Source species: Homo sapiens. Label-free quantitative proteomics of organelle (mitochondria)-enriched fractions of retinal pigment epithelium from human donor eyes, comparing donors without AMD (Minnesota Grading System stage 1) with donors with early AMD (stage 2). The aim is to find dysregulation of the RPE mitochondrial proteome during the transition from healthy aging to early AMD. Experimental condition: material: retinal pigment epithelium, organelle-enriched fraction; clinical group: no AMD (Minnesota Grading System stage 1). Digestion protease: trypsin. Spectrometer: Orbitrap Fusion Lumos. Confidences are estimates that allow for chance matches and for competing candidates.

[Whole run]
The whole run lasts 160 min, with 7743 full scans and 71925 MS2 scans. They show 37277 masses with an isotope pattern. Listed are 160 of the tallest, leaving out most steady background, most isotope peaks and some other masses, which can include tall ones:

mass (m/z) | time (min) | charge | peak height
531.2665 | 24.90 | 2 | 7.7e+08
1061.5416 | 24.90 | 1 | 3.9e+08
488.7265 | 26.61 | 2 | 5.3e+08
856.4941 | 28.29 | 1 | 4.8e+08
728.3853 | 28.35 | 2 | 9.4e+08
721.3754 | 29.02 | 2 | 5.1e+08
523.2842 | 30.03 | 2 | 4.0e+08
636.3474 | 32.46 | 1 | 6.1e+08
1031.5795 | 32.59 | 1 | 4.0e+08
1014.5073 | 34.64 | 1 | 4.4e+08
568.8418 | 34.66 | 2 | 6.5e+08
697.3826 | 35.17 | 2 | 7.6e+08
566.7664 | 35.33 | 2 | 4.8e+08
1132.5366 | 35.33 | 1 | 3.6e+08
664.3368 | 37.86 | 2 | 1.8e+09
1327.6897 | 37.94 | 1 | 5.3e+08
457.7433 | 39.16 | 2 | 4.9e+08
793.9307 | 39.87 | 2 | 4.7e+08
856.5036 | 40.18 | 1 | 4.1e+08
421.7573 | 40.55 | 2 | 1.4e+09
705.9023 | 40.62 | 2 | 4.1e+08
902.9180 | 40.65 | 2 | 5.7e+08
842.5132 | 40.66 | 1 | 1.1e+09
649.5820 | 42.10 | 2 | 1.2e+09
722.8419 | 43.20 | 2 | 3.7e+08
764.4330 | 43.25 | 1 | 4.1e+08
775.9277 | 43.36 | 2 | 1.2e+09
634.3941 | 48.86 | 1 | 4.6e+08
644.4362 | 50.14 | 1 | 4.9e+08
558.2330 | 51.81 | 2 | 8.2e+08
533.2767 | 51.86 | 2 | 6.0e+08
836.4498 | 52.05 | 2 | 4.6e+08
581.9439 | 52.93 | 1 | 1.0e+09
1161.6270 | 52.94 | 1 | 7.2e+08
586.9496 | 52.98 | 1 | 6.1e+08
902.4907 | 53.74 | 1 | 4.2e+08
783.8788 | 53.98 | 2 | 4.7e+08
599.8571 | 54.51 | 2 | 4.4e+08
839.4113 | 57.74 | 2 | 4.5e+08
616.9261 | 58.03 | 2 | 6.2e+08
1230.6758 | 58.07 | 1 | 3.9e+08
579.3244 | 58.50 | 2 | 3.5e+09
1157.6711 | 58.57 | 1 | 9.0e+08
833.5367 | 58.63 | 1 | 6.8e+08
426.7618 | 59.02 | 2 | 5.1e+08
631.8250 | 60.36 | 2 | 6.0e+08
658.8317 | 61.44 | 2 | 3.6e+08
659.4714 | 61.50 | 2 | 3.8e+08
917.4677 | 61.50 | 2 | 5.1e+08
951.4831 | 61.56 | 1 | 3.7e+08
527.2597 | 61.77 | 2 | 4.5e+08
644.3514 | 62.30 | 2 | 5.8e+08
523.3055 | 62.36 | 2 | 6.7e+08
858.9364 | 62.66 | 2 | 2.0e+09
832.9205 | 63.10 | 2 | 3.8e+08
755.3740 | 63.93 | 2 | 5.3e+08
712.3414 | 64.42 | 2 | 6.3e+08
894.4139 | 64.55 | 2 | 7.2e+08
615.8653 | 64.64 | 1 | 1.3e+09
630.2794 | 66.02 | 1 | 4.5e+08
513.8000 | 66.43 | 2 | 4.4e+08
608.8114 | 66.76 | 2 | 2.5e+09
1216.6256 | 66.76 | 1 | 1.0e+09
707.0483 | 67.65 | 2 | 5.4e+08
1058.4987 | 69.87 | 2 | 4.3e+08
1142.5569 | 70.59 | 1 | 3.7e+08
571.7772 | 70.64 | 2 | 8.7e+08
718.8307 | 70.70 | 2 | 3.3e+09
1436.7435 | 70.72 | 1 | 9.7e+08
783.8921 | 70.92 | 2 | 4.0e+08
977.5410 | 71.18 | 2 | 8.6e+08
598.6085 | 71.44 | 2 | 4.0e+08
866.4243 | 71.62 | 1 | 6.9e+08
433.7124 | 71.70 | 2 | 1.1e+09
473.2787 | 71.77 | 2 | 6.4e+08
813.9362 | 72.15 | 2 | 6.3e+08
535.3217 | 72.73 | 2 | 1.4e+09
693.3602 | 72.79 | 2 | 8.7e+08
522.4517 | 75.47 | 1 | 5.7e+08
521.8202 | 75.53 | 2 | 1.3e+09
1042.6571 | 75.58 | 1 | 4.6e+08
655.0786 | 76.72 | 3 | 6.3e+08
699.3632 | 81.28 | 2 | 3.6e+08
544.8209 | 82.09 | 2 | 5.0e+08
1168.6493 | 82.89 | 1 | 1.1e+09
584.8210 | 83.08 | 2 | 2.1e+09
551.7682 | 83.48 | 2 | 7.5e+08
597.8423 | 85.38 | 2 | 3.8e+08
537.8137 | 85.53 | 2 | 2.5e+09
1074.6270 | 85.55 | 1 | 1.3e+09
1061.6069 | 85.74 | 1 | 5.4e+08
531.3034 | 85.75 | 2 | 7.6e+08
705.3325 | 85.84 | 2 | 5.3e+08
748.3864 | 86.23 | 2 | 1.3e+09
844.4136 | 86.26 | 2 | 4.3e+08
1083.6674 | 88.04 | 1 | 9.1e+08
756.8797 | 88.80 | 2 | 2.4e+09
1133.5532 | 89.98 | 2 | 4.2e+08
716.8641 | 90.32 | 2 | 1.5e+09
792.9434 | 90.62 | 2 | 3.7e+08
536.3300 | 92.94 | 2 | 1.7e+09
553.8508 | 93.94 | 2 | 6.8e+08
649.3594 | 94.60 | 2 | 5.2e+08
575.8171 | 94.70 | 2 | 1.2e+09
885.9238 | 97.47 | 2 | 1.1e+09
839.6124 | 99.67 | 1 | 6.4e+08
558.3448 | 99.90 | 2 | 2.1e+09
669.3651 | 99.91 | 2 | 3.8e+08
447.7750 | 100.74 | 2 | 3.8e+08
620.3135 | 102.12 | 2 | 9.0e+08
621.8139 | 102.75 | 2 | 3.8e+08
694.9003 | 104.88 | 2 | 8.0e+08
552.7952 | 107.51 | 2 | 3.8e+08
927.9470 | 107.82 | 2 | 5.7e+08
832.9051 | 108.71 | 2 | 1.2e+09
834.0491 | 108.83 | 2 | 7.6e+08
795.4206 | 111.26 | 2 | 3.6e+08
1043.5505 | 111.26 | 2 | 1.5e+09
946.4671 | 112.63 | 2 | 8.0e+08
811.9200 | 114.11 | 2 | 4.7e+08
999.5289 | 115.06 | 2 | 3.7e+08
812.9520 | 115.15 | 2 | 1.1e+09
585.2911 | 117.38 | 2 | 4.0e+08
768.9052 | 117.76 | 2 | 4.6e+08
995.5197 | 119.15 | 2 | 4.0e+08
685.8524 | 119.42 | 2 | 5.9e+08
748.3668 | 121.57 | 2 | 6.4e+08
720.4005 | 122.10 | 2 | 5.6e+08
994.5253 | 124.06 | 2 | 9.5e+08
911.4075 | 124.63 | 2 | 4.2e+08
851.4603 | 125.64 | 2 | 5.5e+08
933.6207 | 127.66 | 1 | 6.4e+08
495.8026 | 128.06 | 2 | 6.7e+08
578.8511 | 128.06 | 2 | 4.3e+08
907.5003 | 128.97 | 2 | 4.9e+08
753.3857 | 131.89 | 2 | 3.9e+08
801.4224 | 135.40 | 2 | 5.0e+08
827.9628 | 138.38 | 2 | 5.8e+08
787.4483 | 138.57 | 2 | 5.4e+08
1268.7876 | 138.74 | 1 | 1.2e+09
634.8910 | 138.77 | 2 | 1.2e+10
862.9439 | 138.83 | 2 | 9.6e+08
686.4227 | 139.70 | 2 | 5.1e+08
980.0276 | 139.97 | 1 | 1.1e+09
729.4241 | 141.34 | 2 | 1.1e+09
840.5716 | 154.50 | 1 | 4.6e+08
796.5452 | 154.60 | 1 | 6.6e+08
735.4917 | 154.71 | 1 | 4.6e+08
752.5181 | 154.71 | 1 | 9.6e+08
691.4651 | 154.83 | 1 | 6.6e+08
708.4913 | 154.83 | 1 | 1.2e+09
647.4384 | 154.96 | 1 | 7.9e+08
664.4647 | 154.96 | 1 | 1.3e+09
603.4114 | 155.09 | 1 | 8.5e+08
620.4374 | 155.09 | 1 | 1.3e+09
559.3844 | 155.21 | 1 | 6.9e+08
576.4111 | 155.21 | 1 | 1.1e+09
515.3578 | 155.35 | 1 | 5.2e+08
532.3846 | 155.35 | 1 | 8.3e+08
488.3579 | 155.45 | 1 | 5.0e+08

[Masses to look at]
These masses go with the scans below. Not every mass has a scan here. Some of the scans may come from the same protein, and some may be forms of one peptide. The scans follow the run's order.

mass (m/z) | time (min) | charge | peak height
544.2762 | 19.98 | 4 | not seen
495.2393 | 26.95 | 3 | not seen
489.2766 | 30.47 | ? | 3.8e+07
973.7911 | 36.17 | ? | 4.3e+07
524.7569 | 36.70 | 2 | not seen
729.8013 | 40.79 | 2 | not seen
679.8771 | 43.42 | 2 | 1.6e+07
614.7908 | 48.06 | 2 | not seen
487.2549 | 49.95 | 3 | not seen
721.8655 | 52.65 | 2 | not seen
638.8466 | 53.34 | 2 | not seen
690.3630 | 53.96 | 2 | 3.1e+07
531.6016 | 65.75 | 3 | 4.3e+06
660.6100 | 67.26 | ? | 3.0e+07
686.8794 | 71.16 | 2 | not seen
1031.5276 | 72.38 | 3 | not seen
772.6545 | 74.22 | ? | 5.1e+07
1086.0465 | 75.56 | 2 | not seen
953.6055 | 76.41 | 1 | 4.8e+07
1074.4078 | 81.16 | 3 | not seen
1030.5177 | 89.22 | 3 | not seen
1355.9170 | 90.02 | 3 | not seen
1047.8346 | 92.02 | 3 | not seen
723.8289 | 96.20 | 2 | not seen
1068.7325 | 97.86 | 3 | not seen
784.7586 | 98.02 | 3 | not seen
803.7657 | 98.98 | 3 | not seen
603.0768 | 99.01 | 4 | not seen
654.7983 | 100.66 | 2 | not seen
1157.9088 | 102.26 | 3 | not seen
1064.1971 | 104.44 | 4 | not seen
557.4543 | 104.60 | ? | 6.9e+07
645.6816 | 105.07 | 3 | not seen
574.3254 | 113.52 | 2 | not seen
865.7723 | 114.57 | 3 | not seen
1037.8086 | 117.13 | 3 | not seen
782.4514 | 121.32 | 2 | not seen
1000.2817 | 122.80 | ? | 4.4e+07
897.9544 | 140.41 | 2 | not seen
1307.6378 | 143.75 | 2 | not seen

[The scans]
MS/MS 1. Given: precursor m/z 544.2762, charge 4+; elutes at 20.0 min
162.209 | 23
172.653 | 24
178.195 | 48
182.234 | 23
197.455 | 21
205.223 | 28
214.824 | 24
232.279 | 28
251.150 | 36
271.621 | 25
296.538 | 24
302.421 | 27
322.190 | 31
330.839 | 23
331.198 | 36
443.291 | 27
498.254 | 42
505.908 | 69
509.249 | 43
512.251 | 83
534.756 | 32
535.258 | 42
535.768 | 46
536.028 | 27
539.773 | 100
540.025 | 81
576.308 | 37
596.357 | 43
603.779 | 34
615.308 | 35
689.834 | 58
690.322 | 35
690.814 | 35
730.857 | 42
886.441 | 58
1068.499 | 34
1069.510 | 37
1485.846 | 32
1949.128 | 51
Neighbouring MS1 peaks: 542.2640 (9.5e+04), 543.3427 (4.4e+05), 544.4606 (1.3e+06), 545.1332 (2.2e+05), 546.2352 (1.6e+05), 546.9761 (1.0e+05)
Ions assigned: {"y3 +PSK": 331.198, "y5 +HK": 596.357, "y10++": 576.308, "y13++ +GDH": 730.857, "b8": 886.441, "b9++ +H": 512.251, "b16+++": 615.308, "precursor-H2O++++": 539.773, "precursor-NH3++++": 540.025}
Peptide call: KRNDTVGDHPAQMQHKPSK (prob. 90%)

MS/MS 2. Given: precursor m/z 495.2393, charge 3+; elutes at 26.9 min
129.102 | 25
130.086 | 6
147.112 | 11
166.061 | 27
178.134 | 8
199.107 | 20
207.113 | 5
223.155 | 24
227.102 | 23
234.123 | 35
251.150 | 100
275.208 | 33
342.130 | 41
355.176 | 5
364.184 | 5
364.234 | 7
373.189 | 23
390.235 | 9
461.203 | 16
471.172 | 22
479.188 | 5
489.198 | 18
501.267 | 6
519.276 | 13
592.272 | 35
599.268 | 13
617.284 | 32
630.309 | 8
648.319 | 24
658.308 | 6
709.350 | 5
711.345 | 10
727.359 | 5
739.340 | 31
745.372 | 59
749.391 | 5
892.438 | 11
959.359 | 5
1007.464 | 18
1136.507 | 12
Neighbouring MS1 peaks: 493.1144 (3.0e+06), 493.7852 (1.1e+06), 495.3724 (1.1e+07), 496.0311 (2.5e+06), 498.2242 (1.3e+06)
Ions assigned: {"y1 +K": 147.112, "y2 +K": 275.208, "y3 +D": 390.235, "y4 +E": 519.276, "y5 +E": 648.319, "y6 +P": 745.372, "y6++": 373.189, "y7 +F": 892.438, "y8 +D": 1007.464, "y9 +E": 1136.507, "y10++ +P": 617.284, "b2 +LH": 251.150, "b5 +PED": 592.272, "b6 +F": 739.340, "y1-H2O": 129.102, "y1-NH3": 130.086, "y4-H2O": 501.267, "y5-H2O": 630.309, "y6-H2O": 727.359, "y6-H2O++": 364.184, "a2": 223.155, "a6": 711.345, "internal PE-CO": 199.107, "internal PE": 227.102, "internal PED": 342.130, "internal PEED": 471.172, "internal HPED": 479.188, "internal PEDF": 489.198, "internal PEEDK": 599.268}
Peptide call: LHPEDFPEEDKK (prob. 99%)

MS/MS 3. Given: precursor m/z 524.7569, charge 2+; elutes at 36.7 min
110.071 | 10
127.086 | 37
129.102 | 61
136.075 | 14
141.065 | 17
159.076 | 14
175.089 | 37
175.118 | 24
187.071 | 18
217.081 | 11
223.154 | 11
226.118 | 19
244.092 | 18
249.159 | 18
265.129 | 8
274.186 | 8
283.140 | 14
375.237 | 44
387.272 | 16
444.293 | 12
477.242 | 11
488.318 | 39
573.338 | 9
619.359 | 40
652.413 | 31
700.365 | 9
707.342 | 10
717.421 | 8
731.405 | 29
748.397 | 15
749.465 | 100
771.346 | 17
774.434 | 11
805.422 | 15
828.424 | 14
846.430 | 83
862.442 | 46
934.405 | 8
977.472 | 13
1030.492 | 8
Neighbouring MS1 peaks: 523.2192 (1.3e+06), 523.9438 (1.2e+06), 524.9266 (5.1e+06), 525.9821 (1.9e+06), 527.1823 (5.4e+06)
Ions assigned: {"y1 +R": 175.118, "y3 +VI": 387.272, "y4 +T": 488.318, "y5 +M": 619.359, "y6 +E": 748.397, "y7 +G": 805.422, "y8 +G": 862.442, "y9 +D": 977.472, "b2 +AD": 187.071, "b3 +G": 244.092, "a2": 159.076}
Peptide call: ADGGEMTVIR (prob. 99%)

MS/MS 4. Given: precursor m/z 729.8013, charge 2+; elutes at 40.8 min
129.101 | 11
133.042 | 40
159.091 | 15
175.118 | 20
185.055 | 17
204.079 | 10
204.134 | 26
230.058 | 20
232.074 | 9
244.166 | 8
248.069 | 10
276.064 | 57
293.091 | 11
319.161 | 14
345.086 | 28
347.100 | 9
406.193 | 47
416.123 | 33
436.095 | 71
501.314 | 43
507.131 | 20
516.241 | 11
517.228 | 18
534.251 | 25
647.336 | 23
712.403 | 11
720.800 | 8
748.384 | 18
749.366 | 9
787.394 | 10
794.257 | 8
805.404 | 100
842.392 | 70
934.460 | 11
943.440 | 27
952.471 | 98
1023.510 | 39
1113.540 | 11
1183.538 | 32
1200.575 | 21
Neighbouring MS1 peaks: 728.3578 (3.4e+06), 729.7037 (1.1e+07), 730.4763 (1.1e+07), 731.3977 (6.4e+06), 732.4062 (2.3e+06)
Ions assigned: {"y2 +GK": 204.134, "y3 +D": 319.161, "y4 +S": 406.193, "y5 +Q": 534.251, "y6 +L": 647.336, "y7 +T": 748.384, "y8 +G": 805.404, "y9 +F": 952.471, "y10 +A": 1023.510, "y11 +C(+57.02)": 1183.538, "b2 +C(+57.02)D": 276.064, "b3 +C(+57.02)": 436.095, "b4 +A": 507.131, "y1-H2O": 129.101, "y5-H2O": 516.241, "y5-NH3": 517.228, "y8-H2O": 787.394, "y9-H2O": 934.460, "b7-H2O": 794.257, "a1": 133.042, "a2": 248.069, "precursor-H2O++": 720.800, "internal C(+57.02)A-CO": 204.079, "internal C(+57.02)A": 232.074, "internal DC(+57.02)A": 347.100}
Peptide call: C(+57.02)DC(+57.02)AFGTLQSDGK (prob. 99%)
Apparently also in the isolation window: WASGLTPAQNC(+57.02)PR, charge 2, m/z 729.35; its peaks: y1 175.118, y7 842.392, y8 943.440, y10 1113.540, y11 1200.575

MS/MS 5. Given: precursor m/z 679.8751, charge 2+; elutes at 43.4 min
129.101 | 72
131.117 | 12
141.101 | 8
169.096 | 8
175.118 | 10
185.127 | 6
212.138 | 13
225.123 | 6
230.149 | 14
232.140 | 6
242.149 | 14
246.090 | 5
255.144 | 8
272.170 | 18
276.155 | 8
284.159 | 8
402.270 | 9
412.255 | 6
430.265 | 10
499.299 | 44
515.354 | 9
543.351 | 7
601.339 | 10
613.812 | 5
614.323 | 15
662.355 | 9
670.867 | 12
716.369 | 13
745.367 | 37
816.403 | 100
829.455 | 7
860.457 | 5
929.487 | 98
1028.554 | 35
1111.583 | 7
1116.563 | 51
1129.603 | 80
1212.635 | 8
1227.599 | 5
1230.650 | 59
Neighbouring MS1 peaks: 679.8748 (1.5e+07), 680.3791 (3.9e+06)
Ions assigned: {"y1 +R": 175.118, "y2 +P": 272.170, "y4 +QV": 499.299, "y5 +D": 614.323, "y6 +M": 745.367, "y7 +A": 816.403, "y8 +L": 929.487, "y9 +V": 1028.554, "y10 +T": 1129.603, "y11 +T": 1230.650, "b2 +KT": 230.149, "b4 +TV": 430.265, "b5 +L": 543.351, "b8 +AMD": 860.457, "y2-NH3": 255.144, "y10-H2O": 1111.583, "y11-H2O": 1212.635, "b2-H2O": 212.138, "b4-H2O": 412.255, "a4": 402.270, "a5": 515.354, "precursor-H2O++": 670.867, "internal LA": 185.127}
Peptide call: KTTVLAMDQVPR (prob. 99%)
Apparently also in the isolation window: LQGETLDQQLGR, charge 2, m/z 679.36; its peaks: y2 232.140, b2 242.149, y5 601.339, y6 716.369, y7 829.455, y10 1116.563

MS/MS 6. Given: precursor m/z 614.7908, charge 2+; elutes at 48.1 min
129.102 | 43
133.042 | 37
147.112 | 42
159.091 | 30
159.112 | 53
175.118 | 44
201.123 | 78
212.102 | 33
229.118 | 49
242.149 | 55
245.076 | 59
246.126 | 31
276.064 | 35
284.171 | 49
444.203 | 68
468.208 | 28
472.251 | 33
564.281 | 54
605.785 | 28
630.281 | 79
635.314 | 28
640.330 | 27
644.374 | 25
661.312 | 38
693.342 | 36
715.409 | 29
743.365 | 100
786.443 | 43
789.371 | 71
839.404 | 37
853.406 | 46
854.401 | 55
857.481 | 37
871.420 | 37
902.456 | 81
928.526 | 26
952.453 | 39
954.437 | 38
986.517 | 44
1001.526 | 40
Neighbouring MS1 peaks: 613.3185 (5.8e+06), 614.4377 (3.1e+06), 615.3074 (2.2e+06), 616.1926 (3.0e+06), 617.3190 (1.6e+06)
Ions assigned: {"y1 +K": 147.112, "y2 +H": 284.171, "y3 +C(+57.02)": 444.203, "y4 +W": 630.281, "y5 +L": 743.365, "y6 +Q": 871.420, "b2 +ED": 245.076, "y1-H2O": 129.102, "y6-NH3": 854.401, "b4-H2O": 468.208, "precursor-H2O++": 605.785, "immonium C(cam)": 133.042, "immonium W": 159.091}
Peptide call: EDLQLWC(+57.02)HK (prob. 99%)

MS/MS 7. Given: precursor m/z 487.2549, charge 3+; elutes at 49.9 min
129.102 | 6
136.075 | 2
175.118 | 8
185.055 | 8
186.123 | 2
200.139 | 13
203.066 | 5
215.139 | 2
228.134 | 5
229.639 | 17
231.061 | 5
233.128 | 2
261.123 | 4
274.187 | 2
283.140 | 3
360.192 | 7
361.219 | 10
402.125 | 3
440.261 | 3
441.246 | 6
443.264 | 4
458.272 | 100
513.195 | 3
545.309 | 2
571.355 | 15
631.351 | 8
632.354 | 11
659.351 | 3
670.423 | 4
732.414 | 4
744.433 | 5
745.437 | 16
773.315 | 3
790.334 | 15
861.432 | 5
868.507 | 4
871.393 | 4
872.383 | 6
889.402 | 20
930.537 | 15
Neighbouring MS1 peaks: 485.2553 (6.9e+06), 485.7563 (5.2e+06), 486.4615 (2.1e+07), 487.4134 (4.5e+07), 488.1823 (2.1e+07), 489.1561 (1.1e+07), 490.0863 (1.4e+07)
Ions assigned: {"y1 +R": 175.118, "y2 +V": 274.187, "y3 +S": 361.219, "y4 +P": 458.272, "y4++": 229.639, "y5 +L": 571.355, "y6 +V": 670.423, "y8 +PY": 930.537, "b2 +DD": 231.061, "b4 +NG": 402.125, "b7 +KPY": 790.334, "b8 +V": 889.402, "y4-H2O": 440.261, "y4-NH3": 441.246, "b5-NH3": 513.195, "b7-NH3": 773.315, "b8-H2O": 871.393, "b8-NH3": 872.383, "a2": 203.066, "internal GK": 186.123, "internal PY-CO": 233.128, "internal PY": 261.123, "internal PYV": 360.192, "immonium Y": 136.075}
Peptide call: DDNGKPYVLPSVR (prob. 99%)

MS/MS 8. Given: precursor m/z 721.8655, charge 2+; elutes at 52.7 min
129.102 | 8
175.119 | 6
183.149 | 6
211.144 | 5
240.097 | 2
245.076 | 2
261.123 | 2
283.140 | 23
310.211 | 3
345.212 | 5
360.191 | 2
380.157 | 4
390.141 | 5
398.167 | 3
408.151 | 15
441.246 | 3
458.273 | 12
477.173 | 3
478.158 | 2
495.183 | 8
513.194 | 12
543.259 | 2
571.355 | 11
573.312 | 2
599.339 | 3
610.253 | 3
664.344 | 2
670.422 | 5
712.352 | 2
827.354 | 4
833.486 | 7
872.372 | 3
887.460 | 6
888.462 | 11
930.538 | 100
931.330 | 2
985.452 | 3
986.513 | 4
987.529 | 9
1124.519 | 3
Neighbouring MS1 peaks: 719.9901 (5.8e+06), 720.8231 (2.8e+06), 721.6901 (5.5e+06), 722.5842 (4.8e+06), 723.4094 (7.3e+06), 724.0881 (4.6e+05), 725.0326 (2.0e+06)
Compared with scan 7, the neutral mass is about 17.03 Da lighter. Recurring here: that scan's y1, y4, y5, y6 and y8. Shifted by that mass: scan 7's b8 to 872.372.
Ions assigned: {"y1 +R": 175.119, "y4 +PSV": 458.273, "y5 +L": 571.355, "y6 +V": 670.422, "y7 +Y": 833.486, "y8 +P": 930.538, "b5": 513.194, "b6 +P": 610.253, "b8 +YV": 872.372, "b9 +L": 985.452, "y4-NH3": 441.246, "b5-H2O": 495.183, "internal LP-CO": 183.149, "internal LP": 211.144, "internal PY": 261.123, "internal N(-17.03)GK": 283.140, "internal VLP": 310.211, "internal PYV": 360.191, "internal DN(-17.03)GK": 398.167}
Peptide call: DDN(-17.03)GKPYVLPSVR (prob. 70%)

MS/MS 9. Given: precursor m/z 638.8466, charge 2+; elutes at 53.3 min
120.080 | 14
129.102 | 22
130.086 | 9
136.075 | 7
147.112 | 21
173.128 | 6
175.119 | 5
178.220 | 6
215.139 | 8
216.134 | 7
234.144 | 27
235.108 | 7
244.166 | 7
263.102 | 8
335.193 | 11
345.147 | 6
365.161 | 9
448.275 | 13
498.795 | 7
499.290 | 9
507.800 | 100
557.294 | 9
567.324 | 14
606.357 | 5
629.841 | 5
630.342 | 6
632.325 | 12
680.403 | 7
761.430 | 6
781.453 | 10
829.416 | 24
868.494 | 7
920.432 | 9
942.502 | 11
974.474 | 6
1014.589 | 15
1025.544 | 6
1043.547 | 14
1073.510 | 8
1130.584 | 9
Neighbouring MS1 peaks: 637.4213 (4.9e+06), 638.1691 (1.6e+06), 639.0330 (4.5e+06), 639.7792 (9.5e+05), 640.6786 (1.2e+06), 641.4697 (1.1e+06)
Ions assigned: {"y1 +K": 147.112, "y2 +S": 234.144, "y3 +T": 335.193, "y4 +I": 448.275, "y9": 1014.589, "y9++": 507.800, "b2 +FD": 263.102, "b7": 829.416, "b8 +I": 942.502, "b9 +T": 1043.547, "b10 +S": 1130.584, "y1-H2O": 129.102, "y1-NH3": 130.086, "y2-H2O": 216.134, "y9-H2O++": 498.795, "y9-NH3++": 499.290, "b9-H2O": 1025.544, "a2": 235.108, "precursor-H2O++": 629.841, "internal IT": 215.139, "internal PVRVD": 567.324, "internal PVRVDI": 680.403, "immonium F": 120.080, "precursor-H2O++ 13C": 630.342}
Peptide call: FDPVRVDITSK (prob. 99%)

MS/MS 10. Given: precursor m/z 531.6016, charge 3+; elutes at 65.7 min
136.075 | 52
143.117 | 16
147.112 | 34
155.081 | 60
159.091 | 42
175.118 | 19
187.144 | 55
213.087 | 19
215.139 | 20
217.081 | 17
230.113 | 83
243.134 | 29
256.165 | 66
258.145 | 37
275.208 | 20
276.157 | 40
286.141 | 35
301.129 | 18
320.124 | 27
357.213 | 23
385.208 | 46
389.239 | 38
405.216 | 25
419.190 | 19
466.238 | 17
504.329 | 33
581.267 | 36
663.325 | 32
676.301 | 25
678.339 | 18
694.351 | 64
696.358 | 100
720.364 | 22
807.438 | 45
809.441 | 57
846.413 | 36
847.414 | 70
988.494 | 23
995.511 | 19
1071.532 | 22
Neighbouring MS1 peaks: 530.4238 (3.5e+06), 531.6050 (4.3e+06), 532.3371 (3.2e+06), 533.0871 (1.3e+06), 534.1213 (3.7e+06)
Ions assigned: {"y1 +K": 147.112, "y2 +K": 275.208, "y5 +EEY": 696.358, "y6 +I": 809.441, "y6++": 405.216, "y7 +W": 995.511, "y10++ +SEN": 663.325, "b2 +GP": 155.081, "y5-H2O": 678.339, "b5-H2O": 466.238, "b6-NH3": 581.267, "immonium Y": 136.075, "immonium W": 159.091}
Peptide call: GPLSENWIEEYKK (prob. 99%)

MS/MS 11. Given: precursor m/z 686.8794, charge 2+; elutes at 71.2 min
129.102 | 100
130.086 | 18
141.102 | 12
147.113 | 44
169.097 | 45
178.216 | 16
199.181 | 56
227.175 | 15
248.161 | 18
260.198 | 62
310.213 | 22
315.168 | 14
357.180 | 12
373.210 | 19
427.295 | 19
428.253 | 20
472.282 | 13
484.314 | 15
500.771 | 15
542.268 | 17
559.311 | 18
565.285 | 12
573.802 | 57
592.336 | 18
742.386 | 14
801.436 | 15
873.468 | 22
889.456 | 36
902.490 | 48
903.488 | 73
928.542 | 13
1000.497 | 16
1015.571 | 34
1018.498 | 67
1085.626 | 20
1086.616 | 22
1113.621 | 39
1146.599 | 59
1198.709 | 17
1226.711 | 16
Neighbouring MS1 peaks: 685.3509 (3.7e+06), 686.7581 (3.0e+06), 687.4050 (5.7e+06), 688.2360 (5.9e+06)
Ions assigned: {"y1 +K": 147.113, "y2 +T": 248.161, "y4 +YM": 542.268, "y6 +SI": 742.386, "y7 +F": 889.456, "y8 +E": 1018.498, "y9 +K": 1146.599, "y9++": 573.802, "b2 +LI": 227.175, "b4 +KE": 484.314, "y1-H2O": 129.102, "y1-NH3": 130.086, "y8-H2O": 1000.497, "y9-NH3++": 565.285, "a2": 199.181}
Peptide call: LIKEFSIYMTK (prob. 99%)

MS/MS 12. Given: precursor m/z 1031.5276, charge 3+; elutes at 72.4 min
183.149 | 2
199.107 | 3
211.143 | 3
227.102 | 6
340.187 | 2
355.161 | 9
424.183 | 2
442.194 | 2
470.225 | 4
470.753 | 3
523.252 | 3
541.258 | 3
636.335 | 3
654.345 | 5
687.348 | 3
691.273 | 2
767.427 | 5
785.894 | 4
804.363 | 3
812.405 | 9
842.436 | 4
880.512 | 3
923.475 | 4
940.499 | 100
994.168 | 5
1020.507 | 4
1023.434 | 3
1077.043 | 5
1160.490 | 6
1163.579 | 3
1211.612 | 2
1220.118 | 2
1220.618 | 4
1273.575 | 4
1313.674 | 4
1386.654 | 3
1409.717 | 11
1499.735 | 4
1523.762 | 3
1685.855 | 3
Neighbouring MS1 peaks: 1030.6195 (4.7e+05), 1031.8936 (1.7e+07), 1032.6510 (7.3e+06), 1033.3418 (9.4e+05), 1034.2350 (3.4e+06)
Ions assigned: {"y5": 687.348, "y7 +PR": 940.499, "y7++": 470.753, "y10 +GVD": 1211.612, "y12 +PT": 1409.717, "y13 +N": 1523.762, "y20++": 1163.579, "y21++ +L": 1220.118, "b2 +IP": 211.143, "b3 +E": 340.187, "b6 +QSV": 654.345, "b7 +L": 767.427, "b8 +L": 880.512, "b15++": 842.436, "b20++": 1077.043, "y7-NH3": 923.475, "b6-H2O": 636.335, "a2": 183.149, "internal PT": 199.107, "internal PE": 227.102, "internal PEQ": 355.161, "internal PEQS": 442.194, "internal PTGVD": 470.225, "internal PEQSV": 541.258, "y21++ 13C": 1220.618}
Peptide call: IPEQSVLLLHAC(+57.02)AHNPTGVDPRPEQWK (prob. 90%)

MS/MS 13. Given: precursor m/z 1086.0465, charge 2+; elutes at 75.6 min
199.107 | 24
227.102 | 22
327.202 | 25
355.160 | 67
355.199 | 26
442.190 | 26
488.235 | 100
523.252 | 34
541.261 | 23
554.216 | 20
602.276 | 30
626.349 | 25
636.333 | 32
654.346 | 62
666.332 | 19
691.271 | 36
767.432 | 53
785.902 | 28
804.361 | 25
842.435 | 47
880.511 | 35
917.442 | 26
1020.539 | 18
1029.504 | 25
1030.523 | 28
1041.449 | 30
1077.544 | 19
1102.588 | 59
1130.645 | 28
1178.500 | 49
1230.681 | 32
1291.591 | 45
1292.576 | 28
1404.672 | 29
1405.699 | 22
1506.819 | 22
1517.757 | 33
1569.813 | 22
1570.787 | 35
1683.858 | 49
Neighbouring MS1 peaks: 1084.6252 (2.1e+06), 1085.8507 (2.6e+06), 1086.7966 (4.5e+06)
Compared with scan 12, this peptide measures about 921.48 Da lighter. Recurring here: that scan's b6, b7, b8 and b15++. Shifted by that mass: scan 12's y12 to 488.235 (y5 here), y13 to 602.276 (y6 here).
Ions assigned: {"y5": 488.235, "y6 +N": 602.276, "y10": 1041.449, "y11 +H": 1178.500, "y12 +L": 1291.591, "y13 +L": 1404.672, "y14 +L": 1517.757, "y19++": 1029.504, "b6": 654.346, "b7 +L": 767.432, "b8 +L": 880.511, "b10 +LH": 1130.645, "b14": 1569.813, "b15 +N": 1683.858, "b15++": 842.435, "b6-H2O": 636.333, "a6": 626.349, "precursor-NH3++": 1077.544, "internal PT": 199.107, "internal PE": 227.102, "internal PEQ": 355.160, "internal PTGV": 355.199, "internal PEQS": 442.190, "internal PEQSV": 541.261}
Peptide call: IPEQSVLLLHAC(+57.02)AHNPTGVD (prob. 90%)

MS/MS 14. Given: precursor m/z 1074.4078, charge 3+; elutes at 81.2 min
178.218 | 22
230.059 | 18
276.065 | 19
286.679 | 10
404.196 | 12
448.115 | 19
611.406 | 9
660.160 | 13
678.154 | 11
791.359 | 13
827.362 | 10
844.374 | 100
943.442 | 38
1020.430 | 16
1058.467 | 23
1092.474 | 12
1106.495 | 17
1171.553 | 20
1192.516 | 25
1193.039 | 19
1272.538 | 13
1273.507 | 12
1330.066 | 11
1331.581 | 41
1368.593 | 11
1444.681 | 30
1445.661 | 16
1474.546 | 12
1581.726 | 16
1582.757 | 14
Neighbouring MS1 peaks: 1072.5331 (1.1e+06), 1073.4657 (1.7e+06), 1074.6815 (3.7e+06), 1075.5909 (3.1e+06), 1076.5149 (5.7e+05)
Ions assigned: {"y7": 844.374, "y8 +V": 943.442, "y9 +D": 1058.467, "y10 +L": 1171.553, "y11 +C(+57.02)": 1331.581, "y12 +L": 1444.681, "y13 +H": 1581.726, "y13++": 791.359, "y19++": 1106.495, "y21++ +GD": 1192.516, "y22++ +C(+57.02)": 1272.538, "y23++ +D": 1330.066, "b2 +C(+57.02)D": 276.065, "b4 +GD": 448.115, "b6-H2O": 660.160}
Peptide call: C(+57.02)DGDDDC(+57.02)GDGSDEELHLC(+57.02)LDVPC(+57.02)NSPNR (prob. 90%)

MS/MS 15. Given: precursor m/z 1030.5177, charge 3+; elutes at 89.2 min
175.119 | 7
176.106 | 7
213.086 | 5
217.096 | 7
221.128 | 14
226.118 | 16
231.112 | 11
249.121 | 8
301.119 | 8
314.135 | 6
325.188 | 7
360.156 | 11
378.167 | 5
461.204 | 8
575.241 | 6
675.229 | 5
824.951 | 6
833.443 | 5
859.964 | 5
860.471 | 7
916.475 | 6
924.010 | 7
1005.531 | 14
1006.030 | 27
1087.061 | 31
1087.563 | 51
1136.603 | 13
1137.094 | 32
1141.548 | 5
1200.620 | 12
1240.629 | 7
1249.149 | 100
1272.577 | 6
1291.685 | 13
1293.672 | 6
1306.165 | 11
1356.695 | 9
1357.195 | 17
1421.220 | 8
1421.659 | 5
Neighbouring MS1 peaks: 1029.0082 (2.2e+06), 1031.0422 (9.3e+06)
Ions assigned: {"y1 +R": 175.119, "y11": 1291.685, "y15++": 859.964, "y16++ +Q": 924.010, "y17++ +Y": 1005.531, "y18++ +Y": 1087.061, "y19++ +V": 1136.603, "y20++ +Q": 1200.620, "y21++ +P": 1249.149, "y22++ +N": 1306.165, "y23++ +T": 1356.695, "y24++ +E": 1421.220, "b2 +FT": 249.121, "b3 +E": 378.167, "y21-NH3++": 1240.629, "b2-H2O": 231.112, "b3-H2O": 360.156, "b4-H2O": 461.204, "b5-H2O": 575.241, "a2": 221.128, "internal PQ": 226.118, "internal PQV": 325.188, "y15++ 13C": 860.471, "y17++ 13C": 1006.030, "y18++ 13C": 1087.563, "y23++ 13C": 1357.195}
Peptide call: FTETNPQVYYQASLRPYGVTVYHSLR (prob. 90%)

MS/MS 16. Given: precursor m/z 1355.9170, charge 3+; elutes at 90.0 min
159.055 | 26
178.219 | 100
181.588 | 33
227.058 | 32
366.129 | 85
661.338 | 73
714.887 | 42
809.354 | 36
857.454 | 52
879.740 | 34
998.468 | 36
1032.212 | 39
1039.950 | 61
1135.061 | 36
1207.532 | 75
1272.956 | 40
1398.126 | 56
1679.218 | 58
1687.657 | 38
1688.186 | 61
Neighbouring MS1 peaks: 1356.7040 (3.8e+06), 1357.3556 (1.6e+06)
Ions assigned: {"y5": 661.338, "y7 +PV": 857.454, "y17++": 1039.950, "y20++ +PTH": 1207.532, "b3 +SYD": 366.129, "y29-NH3++": 1679.218}
Peptide call: SYDVNIQTGSNAC(+57.02)NQPTHPNGDC(+57.02)SHFC(+57.02)FPVPNFQR (prob. 60%)

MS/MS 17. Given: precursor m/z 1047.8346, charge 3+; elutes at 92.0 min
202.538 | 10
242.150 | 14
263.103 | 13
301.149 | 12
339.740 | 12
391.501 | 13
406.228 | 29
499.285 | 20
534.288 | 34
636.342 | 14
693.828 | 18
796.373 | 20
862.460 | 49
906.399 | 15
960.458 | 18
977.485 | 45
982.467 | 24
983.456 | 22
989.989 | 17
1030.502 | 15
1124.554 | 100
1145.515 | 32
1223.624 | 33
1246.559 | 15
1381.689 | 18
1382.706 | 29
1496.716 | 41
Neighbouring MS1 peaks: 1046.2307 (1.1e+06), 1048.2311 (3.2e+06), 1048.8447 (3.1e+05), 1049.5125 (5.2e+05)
Ions assigned: {"y4": 406.228, "y5 +Q": 534.288, "y8 +TNI": 862.460, "y9 +D": 977.485, "y10 +F": 1124.554, "y11 +V": 1223.624, "y13 +GT": 1381.689, "y14 +D": 1496.716, "b3 +KGD": 301.149, "b5 +VV": 499.285, "b6 +H": 636.342, "b7 +C(+57.02)": 796.373, "b9 +WY": 1145.515, "b10 +T": 1246.559, "y9-NH3": 960.458, "y19-H2O++": 989.989, "internal LQ": 242.150, "internal FD": 263.103}
Peptide call: KGDVVHC(+57.02)WYTGTLQDGTVFDTNIQTSAK (prob. 99%)

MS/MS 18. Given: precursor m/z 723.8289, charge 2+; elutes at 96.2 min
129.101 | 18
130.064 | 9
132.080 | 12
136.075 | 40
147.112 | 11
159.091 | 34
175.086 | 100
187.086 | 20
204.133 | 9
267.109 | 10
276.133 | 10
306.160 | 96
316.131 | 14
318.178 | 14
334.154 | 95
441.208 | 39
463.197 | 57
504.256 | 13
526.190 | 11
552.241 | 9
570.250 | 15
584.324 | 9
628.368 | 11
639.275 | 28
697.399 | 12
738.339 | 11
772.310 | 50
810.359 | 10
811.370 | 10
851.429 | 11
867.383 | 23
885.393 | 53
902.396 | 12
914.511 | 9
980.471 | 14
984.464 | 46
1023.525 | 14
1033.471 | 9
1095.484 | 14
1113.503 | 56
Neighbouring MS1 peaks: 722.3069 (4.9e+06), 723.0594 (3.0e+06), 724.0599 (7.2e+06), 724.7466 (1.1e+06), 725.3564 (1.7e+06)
Ions assigned: {"y4": 441.208, "y5 +E": 570.250, "y7 +SD": 772.310, "y8 +I": 885.393, "y9 +V": 984.464, "y10 +E": 1113.503, "b2 +FW": 334.154, "b3 +E": 463.197, "y5-H2O": 552.241, "y8-H2O": 867.383, "y10-H2O": 1095.484, "a2": 306.160, "internal EH": 267.109, "internal WE": 316.131, "immonium W": 159.091}
Peptide call: FWEVISDEHGID (prob. 99%)

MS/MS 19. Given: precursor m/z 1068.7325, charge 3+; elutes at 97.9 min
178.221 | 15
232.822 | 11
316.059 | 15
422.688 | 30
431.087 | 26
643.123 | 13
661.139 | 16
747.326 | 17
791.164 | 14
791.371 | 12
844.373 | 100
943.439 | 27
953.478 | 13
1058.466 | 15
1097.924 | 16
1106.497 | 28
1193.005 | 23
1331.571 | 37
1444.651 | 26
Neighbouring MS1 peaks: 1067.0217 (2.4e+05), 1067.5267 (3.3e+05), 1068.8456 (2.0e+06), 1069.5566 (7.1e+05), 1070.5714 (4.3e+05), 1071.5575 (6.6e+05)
Ions assigned: {"y6": 747.326, "y7 +P": 844.373, "y7++": 422.688, "y8 +V": 943.439, "y9 +D": 1058.466, "y11 +C(+57.02)L": 1331.571, "y12 +L": 1444.651, "y13++ +H": 791.371, "y19++": 1106.497, "b3 +C(+39.99)DG": 316.059, "b4 +D": 431.087, "b6 +DD": 661.139, "b6-H2O": 643.123}
Peptide call: C(+39.99)DGDDDC(+57.02)GDGSDEELHLC(+57.02)LDVPC(+57.02)NSPNR (prob. 35%)

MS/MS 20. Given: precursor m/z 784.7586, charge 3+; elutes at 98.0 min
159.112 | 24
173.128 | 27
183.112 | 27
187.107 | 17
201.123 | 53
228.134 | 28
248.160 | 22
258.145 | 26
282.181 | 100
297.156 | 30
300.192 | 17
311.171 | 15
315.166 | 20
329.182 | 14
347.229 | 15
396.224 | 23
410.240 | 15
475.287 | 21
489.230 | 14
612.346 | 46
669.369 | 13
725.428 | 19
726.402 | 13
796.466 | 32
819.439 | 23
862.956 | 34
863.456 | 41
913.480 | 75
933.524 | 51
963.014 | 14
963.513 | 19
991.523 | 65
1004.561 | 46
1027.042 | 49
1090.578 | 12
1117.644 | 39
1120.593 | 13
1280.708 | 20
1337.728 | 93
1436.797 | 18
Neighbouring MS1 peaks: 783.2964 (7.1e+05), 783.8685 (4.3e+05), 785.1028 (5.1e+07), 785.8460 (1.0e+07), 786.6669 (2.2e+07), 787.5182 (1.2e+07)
Ions assigned: {"y2 +TK": 248.160, "y3 +V": 347.229, "y4 +Q": 475.287, "y5 +H": 612.346, "y6 +I": 725.428, "y7 +A": 796.466, "y8 +H": 933.524, "y9 +A": 1004.561, "y10 +L": 1117.644, "y11 +Y": 1280.708, "y12 +G": 1337.728, "y12++": 669.369, "y13 +V": 1436.797, "y15++ +SN": 819.439, "y16++ +S": 862.956, "y17++ +T": 913.480, "y18++ +V": 963.014, "y19++ +G": 991.523, "y20++ +A": 1027.042, "b2 +IS": 201.123, "b3 +V": 300.192, "b2-H2O": 183.112, "b3-H2O": 282.181, "b5-H2O": 410.240, "a2": 173.128, "internal SV-CO": 159.112, "internal SV": 187.107, "internal QV": 228.134, "internal SVA": 258.145, "internal QVT-H2O": 311.171, "internal SVAG": 315.166, "internal QVT": 329.182, "y16++ 13C": 863.456, "y18++ 13C": 963.513}
Peptide call: ISVAGVTSSNVGYLAHAIHQVTK (prob. 99%)

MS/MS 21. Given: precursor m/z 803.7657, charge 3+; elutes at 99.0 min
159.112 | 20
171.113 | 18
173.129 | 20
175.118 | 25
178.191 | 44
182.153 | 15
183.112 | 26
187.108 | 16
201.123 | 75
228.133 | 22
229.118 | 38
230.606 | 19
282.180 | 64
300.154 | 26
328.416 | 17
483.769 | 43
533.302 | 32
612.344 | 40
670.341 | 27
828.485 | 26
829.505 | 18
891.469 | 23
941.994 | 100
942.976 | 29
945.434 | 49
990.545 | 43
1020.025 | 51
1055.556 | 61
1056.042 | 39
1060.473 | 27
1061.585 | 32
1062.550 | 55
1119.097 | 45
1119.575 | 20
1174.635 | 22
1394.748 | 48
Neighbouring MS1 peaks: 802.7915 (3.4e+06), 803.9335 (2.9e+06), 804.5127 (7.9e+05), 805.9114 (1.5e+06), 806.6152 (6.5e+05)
Ions assigned: {"y5": 612.344, "y8 +H(+57.02)AI": 990.545, "y9 +A": 1061.585, "y12 +GYL": 1394.748, "y16++": 891.469, "y17++ +T": 941.994, "y19++ +GV": 1020.025, "y20++ +A": 1055.556, "b2 +IS": 201.123, "b2-H2O": 183.112, "b3-H2O": 282.180, "a2": 173.129, "internal SV-CO": 159.112, "internal VA": 171.113, "internal SV": 187.108, "internal QV": 228.133}
Peptide call: ISVAGVTSSNVGYLAH(+57.02)AIHQVTK (prob. 35%)

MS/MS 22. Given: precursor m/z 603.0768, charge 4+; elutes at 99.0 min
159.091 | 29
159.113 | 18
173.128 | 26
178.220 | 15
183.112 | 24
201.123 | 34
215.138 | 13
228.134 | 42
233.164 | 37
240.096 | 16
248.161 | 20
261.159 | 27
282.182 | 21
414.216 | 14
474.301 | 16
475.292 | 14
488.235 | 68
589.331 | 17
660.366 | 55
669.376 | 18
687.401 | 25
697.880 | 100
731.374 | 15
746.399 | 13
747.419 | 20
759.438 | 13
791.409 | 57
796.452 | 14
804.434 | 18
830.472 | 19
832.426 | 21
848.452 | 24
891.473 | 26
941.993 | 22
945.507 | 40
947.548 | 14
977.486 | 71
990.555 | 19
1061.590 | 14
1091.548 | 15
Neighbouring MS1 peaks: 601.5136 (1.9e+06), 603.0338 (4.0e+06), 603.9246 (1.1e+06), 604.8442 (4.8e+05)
Compared with scan 20, this peptide measures about 57.02 Da heavier. Recurring here: scan 20's b2, y2 and y4. Moved by the same mass, divided by the ion's charge: that scan's y5 to 669.376, y8 to 990.555, y9 to 1061.590, y12++ to 697.880, y16++ to 891.473.
Ions assigned: {"y2 +TK": 248.161, "y4 +QV": 475.292, "y5 +H(+57.02)": 669.376, "y8 +HAI": 990.555, "y9 +A": 1061.590, "y12++ +GYL": 697.880, "y13++ +V": 747.419, "y14++ +N": 804.434, "y16++ +SS": 891.473, "y17++ +T": 941.993, "b2 +IS": 201.123, "y11-H2O++": 660.366, "b2-H2O": 183.112, "b3-H2O": 282.182, "a2": 173.128, "internal VAG": 228.134}
Peptide call: ISVAGVTSSNVGYLAHAIH(+57.02)QVTK (prob. 70%); alternatively ISVAGVTSSNVGYLAH(+57.02)AIHQVTK (prob. 20%)
The site of the modification is ambiguous.

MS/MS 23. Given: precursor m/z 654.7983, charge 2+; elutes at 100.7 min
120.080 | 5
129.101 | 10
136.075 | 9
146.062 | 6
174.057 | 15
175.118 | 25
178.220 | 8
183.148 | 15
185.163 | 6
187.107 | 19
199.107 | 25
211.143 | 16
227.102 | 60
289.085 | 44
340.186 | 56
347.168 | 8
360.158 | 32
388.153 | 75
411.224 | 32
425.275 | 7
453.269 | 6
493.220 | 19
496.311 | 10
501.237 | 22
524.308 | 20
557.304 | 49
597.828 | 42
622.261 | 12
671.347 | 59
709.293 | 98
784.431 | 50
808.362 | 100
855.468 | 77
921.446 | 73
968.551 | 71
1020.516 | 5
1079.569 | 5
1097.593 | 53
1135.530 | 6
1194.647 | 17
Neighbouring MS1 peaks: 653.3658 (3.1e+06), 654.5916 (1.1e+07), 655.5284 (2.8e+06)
Ions assigned: {"y1 +R": 175.118, "y4 +C(+57.02)SA": 493.220, "y5 +E": 622.261, "y6 +S": 709.293, "y7 +V": 808.362, "y8 +L": 921.446, "y9 +V": 1020.516, "y10 +D": 1135.530, "b1 +(+42.01)-M": 174.057, "b2 +D": 289.085, "b3 +V": 388.153, "b4 +L": 501.237, "a1": 146.062, "a3": 360.158, "internal VS": 187.107}
Peptide call: (+42.01)-MDVLVSEC(+57.02)SAR (prob. 99%)
Apparently also in the isolation window: IPELAINPLGDR, charge 2, m/z 654.37; its peaks: b2 211.143, b3 340.186, y3 347.168, b4 453.269, b5 524.308, y5 557.304, y6 671.347, y7 784.431, y8 855.468, y9 968.551, y10 1097.593, y11 1194.647

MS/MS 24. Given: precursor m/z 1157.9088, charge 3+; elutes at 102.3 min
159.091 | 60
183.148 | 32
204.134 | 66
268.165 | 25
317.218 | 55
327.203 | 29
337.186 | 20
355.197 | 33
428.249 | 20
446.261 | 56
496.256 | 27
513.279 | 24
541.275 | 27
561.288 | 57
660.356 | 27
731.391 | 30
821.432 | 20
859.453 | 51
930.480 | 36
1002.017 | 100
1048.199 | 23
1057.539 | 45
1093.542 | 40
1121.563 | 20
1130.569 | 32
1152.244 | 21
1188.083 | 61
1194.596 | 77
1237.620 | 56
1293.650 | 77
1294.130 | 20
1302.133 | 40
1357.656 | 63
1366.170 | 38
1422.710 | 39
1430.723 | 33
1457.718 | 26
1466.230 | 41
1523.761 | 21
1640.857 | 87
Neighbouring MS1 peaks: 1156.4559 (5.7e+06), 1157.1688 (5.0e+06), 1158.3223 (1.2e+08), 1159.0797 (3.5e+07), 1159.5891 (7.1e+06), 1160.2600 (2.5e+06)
Ions assigned: {"y2 +GK": 204.134, "y3 +L": 317.218, "y4 +E": 446.261, "y5 +D": 561.288, "y6 +V": 660.356, "y7 +A": 731.391, "y9 +GA": 859.453, "y10 +A": 930.480, "y11 +Y": 1093.542, "y12 +T": 1194.596, "y13 +V": 1293.650, "y14 +H": 1430.723, "y16 +PL": 1640.857, "y19++ +PQH": 1002.017, "y21++ +EQ": 1130.569, "y22++ +D": 1188.083, "y23++ +V": 1237.620, "y24++ +E": 1302.133, "y25++ +Q": 1366.170, "y26++ +L": 1422.710, "y27++ +S": 1466.230, "b5": 541.275, "y4-H2O": 428.249, "y20-NH3++": 1057.539, "y21-H2O++": 1121.563, "y25-NH3++": 1357.656, "y27-NH3++": 1457.718, "a5": 513.279, "precursor-NH3+++": 1152.244, "internal GPL": 268.165, "internal SGPL": 355.197, "immonium W": 159.091}
Peptide call: WSGPLSLQEVDEQPQHPLHVTYAGAAVDELGK (prob. 99%)

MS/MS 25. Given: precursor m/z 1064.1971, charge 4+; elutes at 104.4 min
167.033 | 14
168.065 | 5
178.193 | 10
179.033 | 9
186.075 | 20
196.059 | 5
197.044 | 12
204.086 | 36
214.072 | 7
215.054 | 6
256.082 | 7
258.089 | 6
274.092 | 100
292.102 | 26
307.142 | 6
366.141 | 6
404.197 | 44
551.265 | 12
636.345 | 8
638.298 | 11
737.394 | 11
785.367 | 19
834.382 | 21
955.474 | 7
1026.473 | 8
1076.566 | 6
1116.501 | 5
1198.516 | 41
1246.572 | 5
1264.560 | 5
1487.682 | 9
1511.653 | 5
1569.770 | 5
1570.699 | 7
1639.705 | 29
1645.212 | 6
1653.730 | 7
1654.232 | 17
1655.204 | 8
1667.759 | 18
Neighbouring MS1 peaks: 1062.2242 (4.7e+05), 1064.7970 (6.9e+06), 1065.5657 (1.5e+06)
Ions assigned: {"y2 +C(+57.02)K": 307.142, "y3 +P": 404.197, "y4 +F": 551.265, "y5 +S": 638.298, "y6 +F": 785.367, "y8 +GL": 955.474, "y13": 1570.699, "y14 +P": 1667.759, "y14++": 834.382, "b6": 636.345, "b7 +T": 737.394, "b9 +C(+57.02)E": 1026.473, "b11 +GD": 1198.516, "b15": 1639.705, "HexNAc-2H2O oxonium": 168.065, "HexNAc-H2O oxonium": 186.075, "HexNAc oxonium": 204.086, "NeuAc-H2O oxonium": 274.092, "NeuAc oxonium": 292.102, "HexHexNAc oxonium": 366.141, "Y0++": 1653.730, "internal PC(+57.02)": 258.089, "Y0++ 13C": 1654.232}
Peptide call: LASNHLTC(+57.02)EGDPTNEPPTEQC(+57.02)GLFSFPC(+57.02)K, carrying O-linked sugar of composition HexNAc1Hex1NeuAc2 (+947.323 Da) at an undetermined site (prob. 90%)

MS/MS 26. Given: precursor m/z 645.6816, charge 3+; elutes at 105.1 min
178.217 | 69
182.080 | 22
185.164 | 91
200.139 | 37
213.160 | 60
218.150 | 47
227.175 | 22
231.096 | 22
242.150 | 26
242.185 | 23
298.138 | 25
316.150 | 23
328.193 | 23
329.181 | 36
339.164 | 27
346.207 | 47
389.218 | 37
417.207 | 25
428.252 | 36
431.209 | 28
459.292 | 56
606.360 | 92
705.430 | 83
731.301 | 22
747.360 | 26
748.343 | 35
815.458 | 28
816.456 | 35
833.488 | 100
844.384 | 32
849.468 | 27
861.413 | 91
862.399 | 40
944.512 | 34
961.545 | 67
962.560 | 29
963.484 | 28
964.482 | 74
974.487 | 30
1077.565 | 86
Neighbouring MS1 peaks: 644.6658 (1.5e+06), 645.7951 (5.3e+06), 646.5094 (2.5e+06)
Ions assigned: {"y2 +AK": 218.150, "y3 +Q": 346.207, "y4 +L": 459.292, "y5 +F": 606.360, "y6 +V": 705.430, "y7 +Q": 833.488, "y8 +Q": 961.545, "b2 +IK": 242.185, "b6": 747.360, "b7 +N": 861.413, "b7++": 431.209, "b8 +L": 974.487, "y2-H2O": 200.139, "y3-NH3": 329.181, "y7-NH3": 816.456, "y8-NH3": 944.512, "b7-NH3": 844.384, "internal LQ": 242.150, "internal FLQ": 389.218}
Peptide call: IKN(+0.98)DFQNLQQVFLQAK (prob. 75%); alternatively IKNDFQ(+0.98)NLQQVFLQAK (prob. 15%); alternatively IKNDFQN(+0.98)LQQVFLQAK (prob. 5%)
The site of the modification is ambiguous.

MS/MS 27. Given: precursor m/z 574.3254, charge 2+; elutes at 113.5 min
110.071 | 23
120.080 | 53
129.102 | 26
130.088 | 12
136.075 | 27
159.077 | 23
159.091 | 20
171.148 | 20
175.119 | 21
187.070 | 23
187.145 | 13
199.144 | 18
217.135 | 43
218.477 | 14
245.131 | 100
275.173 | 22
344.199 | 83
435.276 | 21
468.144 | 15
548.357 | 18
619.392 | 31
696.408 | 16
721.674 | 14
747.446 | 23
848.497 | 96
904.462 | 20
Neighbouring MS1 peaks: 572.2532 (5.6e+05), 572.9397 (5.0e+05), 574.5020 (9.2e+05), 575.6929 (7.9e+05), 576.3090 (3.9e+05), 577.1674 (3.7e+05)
Ions assigned: {"y1 +R": 175.119, "y3 +FL": 435.276, "y4 +L": 548.357, "y5 +A": 619.392, "y6 +Q": 747.446, "y7 +T": 848.497, "b2 +DA": 187.070, "a2": 159.077, "immonium F": 120.080}
Peptide call: DAITQALFLR (prob. 99%)

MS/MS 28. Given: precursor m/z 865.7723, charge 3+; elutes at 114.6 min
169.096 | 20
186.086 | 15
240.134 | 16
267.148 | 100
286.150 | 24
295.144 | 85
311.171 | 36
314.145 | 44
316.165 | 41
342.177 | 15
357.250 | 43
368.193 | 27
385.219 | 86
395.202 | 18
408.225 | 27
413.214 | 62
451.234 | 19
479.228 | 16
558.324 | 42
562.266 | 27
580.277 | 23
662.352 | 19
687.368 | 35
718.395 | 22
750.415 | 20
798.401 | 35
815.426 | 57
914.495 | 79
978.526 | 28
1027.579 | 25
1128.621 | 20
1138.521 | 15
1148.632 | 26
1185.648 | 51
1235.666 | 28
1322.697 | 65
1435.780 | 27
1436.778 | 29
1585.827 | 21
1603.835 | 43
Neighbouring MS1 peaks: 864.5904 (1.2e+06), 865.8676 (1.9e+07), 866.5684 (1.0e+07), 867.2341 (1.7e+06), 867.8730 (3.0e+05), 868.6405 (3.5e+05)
Ions assigned: {"y3 +PIK": 357.250, "y6 +GGS": 558.324, "y7 +E": 687.368, "y8 +Q": 815.426, "y9 +V": 914.495, "y10 +L": 1027.579, "y11 +T": 1128.621, "y12 +G": 1185.648, "y16": 1603.835, "b3 +AGG": 186.086, "b5 +AG": 314.145, "b6 +V": 413.214, "y8-NH3": 798.401, "y16-H2O": 1585.827, "b6-H2O": 395.202, "a5": 286.150, "a6": 385.219, "internal PA": 169.096, "internal PAF": 316.165, "internal PAFY": 479.228, "internal PAFYT": 580.277}
Peptide call: AGGAGVPAFYTPTGYGTLVQEGGSPIK (prob. 90%)
Apparently also in the isolation window: FFLSSGLIDKVDNFK, charge 2, m/z 865.46; its peaks: b2 295.144, b3 408.225, y6 750.415, y8 978.526, y10 1148.632, y11 1235.666, b12 1322.697, y13 1435.780

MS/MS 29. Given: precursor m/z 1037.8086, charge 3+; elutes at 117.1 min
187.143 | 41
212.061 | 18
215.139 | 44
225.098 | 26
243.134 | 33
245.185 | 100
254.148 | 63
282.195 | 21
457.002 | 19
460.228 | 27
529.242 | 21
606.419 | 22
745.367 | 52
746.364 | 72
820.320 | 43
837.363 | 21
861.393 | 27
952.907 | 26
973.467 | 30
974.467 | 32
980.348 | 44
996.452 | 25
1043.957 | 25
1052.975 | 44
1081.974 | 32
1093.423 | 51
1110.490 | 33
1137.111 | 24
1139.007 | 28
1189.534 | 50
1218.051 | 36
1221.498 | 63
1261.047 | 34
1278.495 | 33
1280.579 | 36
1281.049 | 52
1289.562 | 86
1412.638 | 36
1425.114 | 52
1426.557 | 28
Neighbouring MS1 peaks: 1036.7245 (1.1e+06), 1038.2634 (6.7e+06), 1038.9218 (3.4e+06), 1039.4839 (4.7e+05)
Ions assigned: {"y2 +LL": 245.185, "b7": 820.320, "b8 +C(+57.02)": 980.348, "b9 +L": 1093.423, "b10 +Q": 1221.498, "b11 +G": 1278.495, "b16++": 952.907, "b17++ +S": 996.452, "b18++ +L": 1052.975, "b24++": 1261.047, "b25++ +G": 1289.562, "b18-H2O++": 1043.957, "b25-H2O++": 1280.579, "b25-NH3++": 1281.049, "b28-H2O++": 1425.114, "internal LT-CO": 187.143, "internal LT": 215.139, "internal HS": 225.098}
Peptide call: KEAESC(+57.02)DC(+57.02)LQGFQLTHSLGGGTGSGMGTLL (prob. 90%)

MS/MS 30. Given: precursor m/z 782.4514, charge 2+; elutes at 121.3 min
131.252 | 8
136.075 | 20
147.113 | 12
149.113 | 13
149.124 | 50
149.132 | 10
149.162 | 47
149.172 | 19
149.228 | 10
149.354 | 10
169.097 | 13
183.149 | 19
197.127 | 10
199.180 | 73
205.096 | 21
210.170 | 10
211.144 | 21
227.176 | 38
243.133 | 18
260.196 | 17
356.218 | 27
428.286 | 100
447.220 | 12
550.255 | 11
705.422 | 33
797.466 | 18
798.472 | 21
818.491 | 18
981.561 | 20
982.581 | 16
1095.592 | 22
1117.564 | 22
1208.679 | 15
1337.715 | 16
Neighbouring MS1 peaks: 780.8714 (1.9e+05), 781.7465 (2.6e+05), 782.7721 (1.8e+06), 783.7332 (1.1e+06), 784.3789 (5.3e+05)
Ions assigned: {"y1 +K": 147.113, "y7": 705.422, "y8 +L": 818.491, "y9 +Y": 981.561, "y10 +N": 1095.592, "y11 +L": 1208.679, "y12 +E": 1337.715, "b2 +LI": 227.176, "b3 +E": 356.218, "a2": 199.180, "immonium Y": 136.075}
Peptide call: LIELNYLGTVSLTK (prob. 99%)

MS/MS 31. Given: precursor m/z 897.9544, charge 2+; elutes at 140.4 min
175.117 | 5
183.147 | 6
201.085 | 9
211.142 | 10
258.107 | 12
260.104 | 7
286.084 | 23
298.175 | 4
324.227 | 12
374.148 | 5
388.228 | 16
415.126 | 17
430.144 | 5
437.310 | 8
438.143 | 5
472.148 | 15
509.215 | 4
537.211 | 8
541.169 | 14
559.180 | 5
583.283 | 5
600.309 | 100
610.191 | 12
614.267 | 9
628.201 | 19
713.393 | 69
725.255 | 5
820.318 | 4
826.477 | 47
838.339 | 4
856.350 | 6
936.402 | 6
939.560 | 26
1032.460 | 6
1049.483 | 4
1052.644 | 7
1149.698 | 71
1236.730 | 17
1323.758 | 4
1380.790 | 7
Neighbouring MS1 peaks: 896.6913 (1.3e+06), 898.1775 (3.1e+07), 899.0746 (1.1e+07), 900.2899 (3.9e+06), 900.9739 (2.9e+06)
Ions assigned: {"y1 +R": 175.117, "y3 +NV": 388.228, "y5 +PD": 600.309, "y6 +L": 713.393, "y7 +L": 826.477, "y8 +L": 939.560, "y9 +L": 1052.644, "y10 +P": 1149.698, "y11 +S": 1236.730, "y12 +S": 1323.758, "y13 +G": 1380.790, "b3 +C(+39.99)AA": 286.084, "b4 +E": 415.126, "b5 +G": 472.148, "b6 +S": 559.180, "b9 +SPL": 856.350, "y5-NH3": 583.283, "b6-H2O": 541.169, "b7-H2O": 628.201, "b8-H2O": 725.255, "b9-H2O": 838.339, "internal PL-CO": 183.147, "internal AE": 201.085, "internal PL": 211.142, "internal AEG": 258.107, "internal SPL": 298.175, "internal PLL": 324.227, "internal PLLL": 437.310}
Peptide call: C(+39.99)AAEGSSPLLLLPDNVR (prob. 70%)

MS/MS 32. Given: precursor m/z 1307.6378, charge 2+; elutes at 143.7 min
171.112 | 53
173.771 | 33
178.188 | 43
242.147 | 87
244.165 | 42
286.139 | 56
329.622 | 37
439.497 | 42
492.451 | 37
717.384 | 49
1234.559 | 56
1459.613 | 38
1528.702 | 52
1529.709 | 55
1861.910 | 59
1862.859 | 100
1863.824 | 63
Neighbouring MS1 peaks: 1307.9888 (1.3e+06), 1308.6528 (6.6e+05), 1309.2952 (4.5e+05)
Ions assigned: {"y2 +PK": 244.165, "y7": 717.384, "y11": 1234.559, "y13 +FF": 1528.702, "b2 +GI": 171.112, "b3 +A": 242.147, "internal AVD": 286.139, "y13 13C": 1529.709}
Peptide call: GIAVDPTVGYLFFSDWESLSGEPK (prob. 90%)

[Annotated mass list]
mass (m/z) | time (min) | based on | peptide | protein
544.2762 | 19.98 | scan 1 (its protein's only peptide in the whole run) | KRNDTVGDHPAQMQHKPSK | CNST (rests on one peptide)
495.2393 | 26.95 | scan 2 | LHPEDFPEEDKK | NDUFC2
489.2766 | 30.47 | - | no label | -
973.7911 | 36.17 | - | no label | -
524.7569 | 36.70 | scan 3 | ADGGEMTVIR | LRP2
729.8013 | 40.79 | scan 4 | C(+57.02)DC(+57.02)AFGTLQSDGK | LRP2
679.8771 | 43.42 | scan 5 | KTTVLAMDQVPR | NNT
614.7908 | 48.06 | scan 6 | EDLQLWC(+57.02)HK | LCLAT1
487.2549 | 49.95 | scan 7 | DDNGKPYVLPSVR | GOT2
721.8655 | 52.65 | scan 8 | DDN(-17.03)GKPYVLPSVR (uncertain) | GOT2, if the peptide is right
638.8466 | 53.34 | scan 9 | FDPVRVDITSK | EMC7
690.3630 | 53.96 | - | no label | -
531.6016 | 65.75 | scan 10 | GPLSENWIEEYKK | PITPNM2
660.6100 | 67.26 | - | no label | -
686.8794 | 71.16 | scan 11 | LIKEFSIYMTK | GOT2
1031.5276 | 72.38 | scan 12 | IPEQSVLLLHAC(+57.02)AHNPTGVDPRPEQWK | GOT2
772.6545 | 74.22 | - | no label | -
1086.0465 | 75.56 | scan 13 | IPEQSVLLLHAC(+57.02)AHNPTGVD | GOT2
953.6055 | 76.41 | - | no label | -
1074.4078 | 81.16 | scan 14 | C(+57.02)DGDDDC(+57.02)GDGSDEELHLC(+57.02)LDVPC(+57.02)NSPNR | LRP2
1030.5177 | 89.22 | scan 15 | FTETNPQVYYQASLRPYGVTVYHSLR | LRP2
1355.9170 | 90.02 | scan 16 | SYDVNIQTGSNAC(+57.02)NQPTHPNGDC(+57.02)SHFC(+57.02)FPVPNFQR (uncertain) | LRP2, if the peptide is right
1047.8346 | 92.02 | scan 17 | KGDVVHC(+57.02)WYTGTLQDGTVFDTNIQTSAK | FKBP3
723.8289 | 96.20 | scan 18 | FWEVISDEHGID | TUBB4B (or a close relative)
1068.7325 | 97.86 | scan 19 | C(+39.99)DGDDDC(+57.02)GDGSDEELHLC(+57.02)LDVPC(+57.02)NSPNR (only a guess) | LRP2, if the peptide is right
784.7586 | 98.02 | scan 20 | ISVAGVTSSNVGYLAHAIHQVTK | GOT2
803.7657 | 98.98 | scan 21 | ISVAGVTSSNVGYLAH(+57.02)AIHQVTK (only a guess) | GOT2, if the peptide is right
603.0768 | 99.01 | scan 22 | ISVAGVTSSNVGYLAHAIH(+57.02)QVTK (site uncertain) | GOT2
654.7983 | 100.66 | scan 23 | (+42.01)-MDVLVSEC(+57.02)SAR | RARS1
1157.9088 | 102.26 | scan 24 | WSGPLSLQEVDEQPQHPLHVTYAGAAVDELGK | PEBP1
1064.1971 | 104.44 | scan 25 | LASNHLTC(+57.02)EGDPTNEPPTEQC(+57.02)GLFSFPC(+57.02)K + O-linked sugar of composition HexNAc1Hex1NeuAc2 (+947.323 Da) (site open) | LRP2
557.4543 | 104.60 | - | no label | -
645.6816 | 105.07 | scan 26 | IKN(+0.98)DFQNLQQVFLQAK (site uncertain) | COLEC12
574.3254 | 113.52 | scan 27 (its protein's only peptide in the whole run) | DAITQALFLR | WDR3 (rests on one peptide)
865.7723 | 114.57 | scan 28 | AGGAGVPAFYTPTGYGTLVQEGGSPIK | OXCT1
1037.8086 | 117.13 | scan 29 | KEAESC(+57.02)DC(+57.02)LQGFQLTHSLGGGTGSGMGTLL | TUBB4B (or a close relative)
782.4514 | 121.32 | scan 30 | LIELNYLGTVSLTK | DHRS7
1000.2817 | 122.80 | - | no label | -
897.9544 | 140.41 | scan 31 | C(+39.99)AAEGSSPLLLLPDNVR (uncertain) | LRP2, if the peptide is right
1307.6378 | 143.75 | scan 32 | GIAVDPTVGYLFFSDWESLSGEPK | LRP2

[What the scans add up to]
- Scans 3, 4, 14, 15, 25 and 32: 6 peptides of Low-density lipoprotein receptor-related protein 2 (LRP2, P98164). These scans cover residues 514-537, 630-655, 942-951, 1006-1034, 2368-2380 and 3861-3888 of its 4655 residues. Scans 16, 19 and 31 may belong here too.
- Scans 7, 11, 12, 13, 20 and 22: 5 peptides of Aspartate aminotransferase, mitochondrial (GOT2, P00505). These scans cover residues 69-81, 201-227, 394-404 and 408-430 of its 430 residues. Scans 8 and 21 may belong here too.
- Scans 18 and 29: 2 peptides of Tubulin beta-4B chain (TUBB4B, P68371). These scans cover residues 20-31 and 122-151 of its 445 residues. Each could also come from a close relative.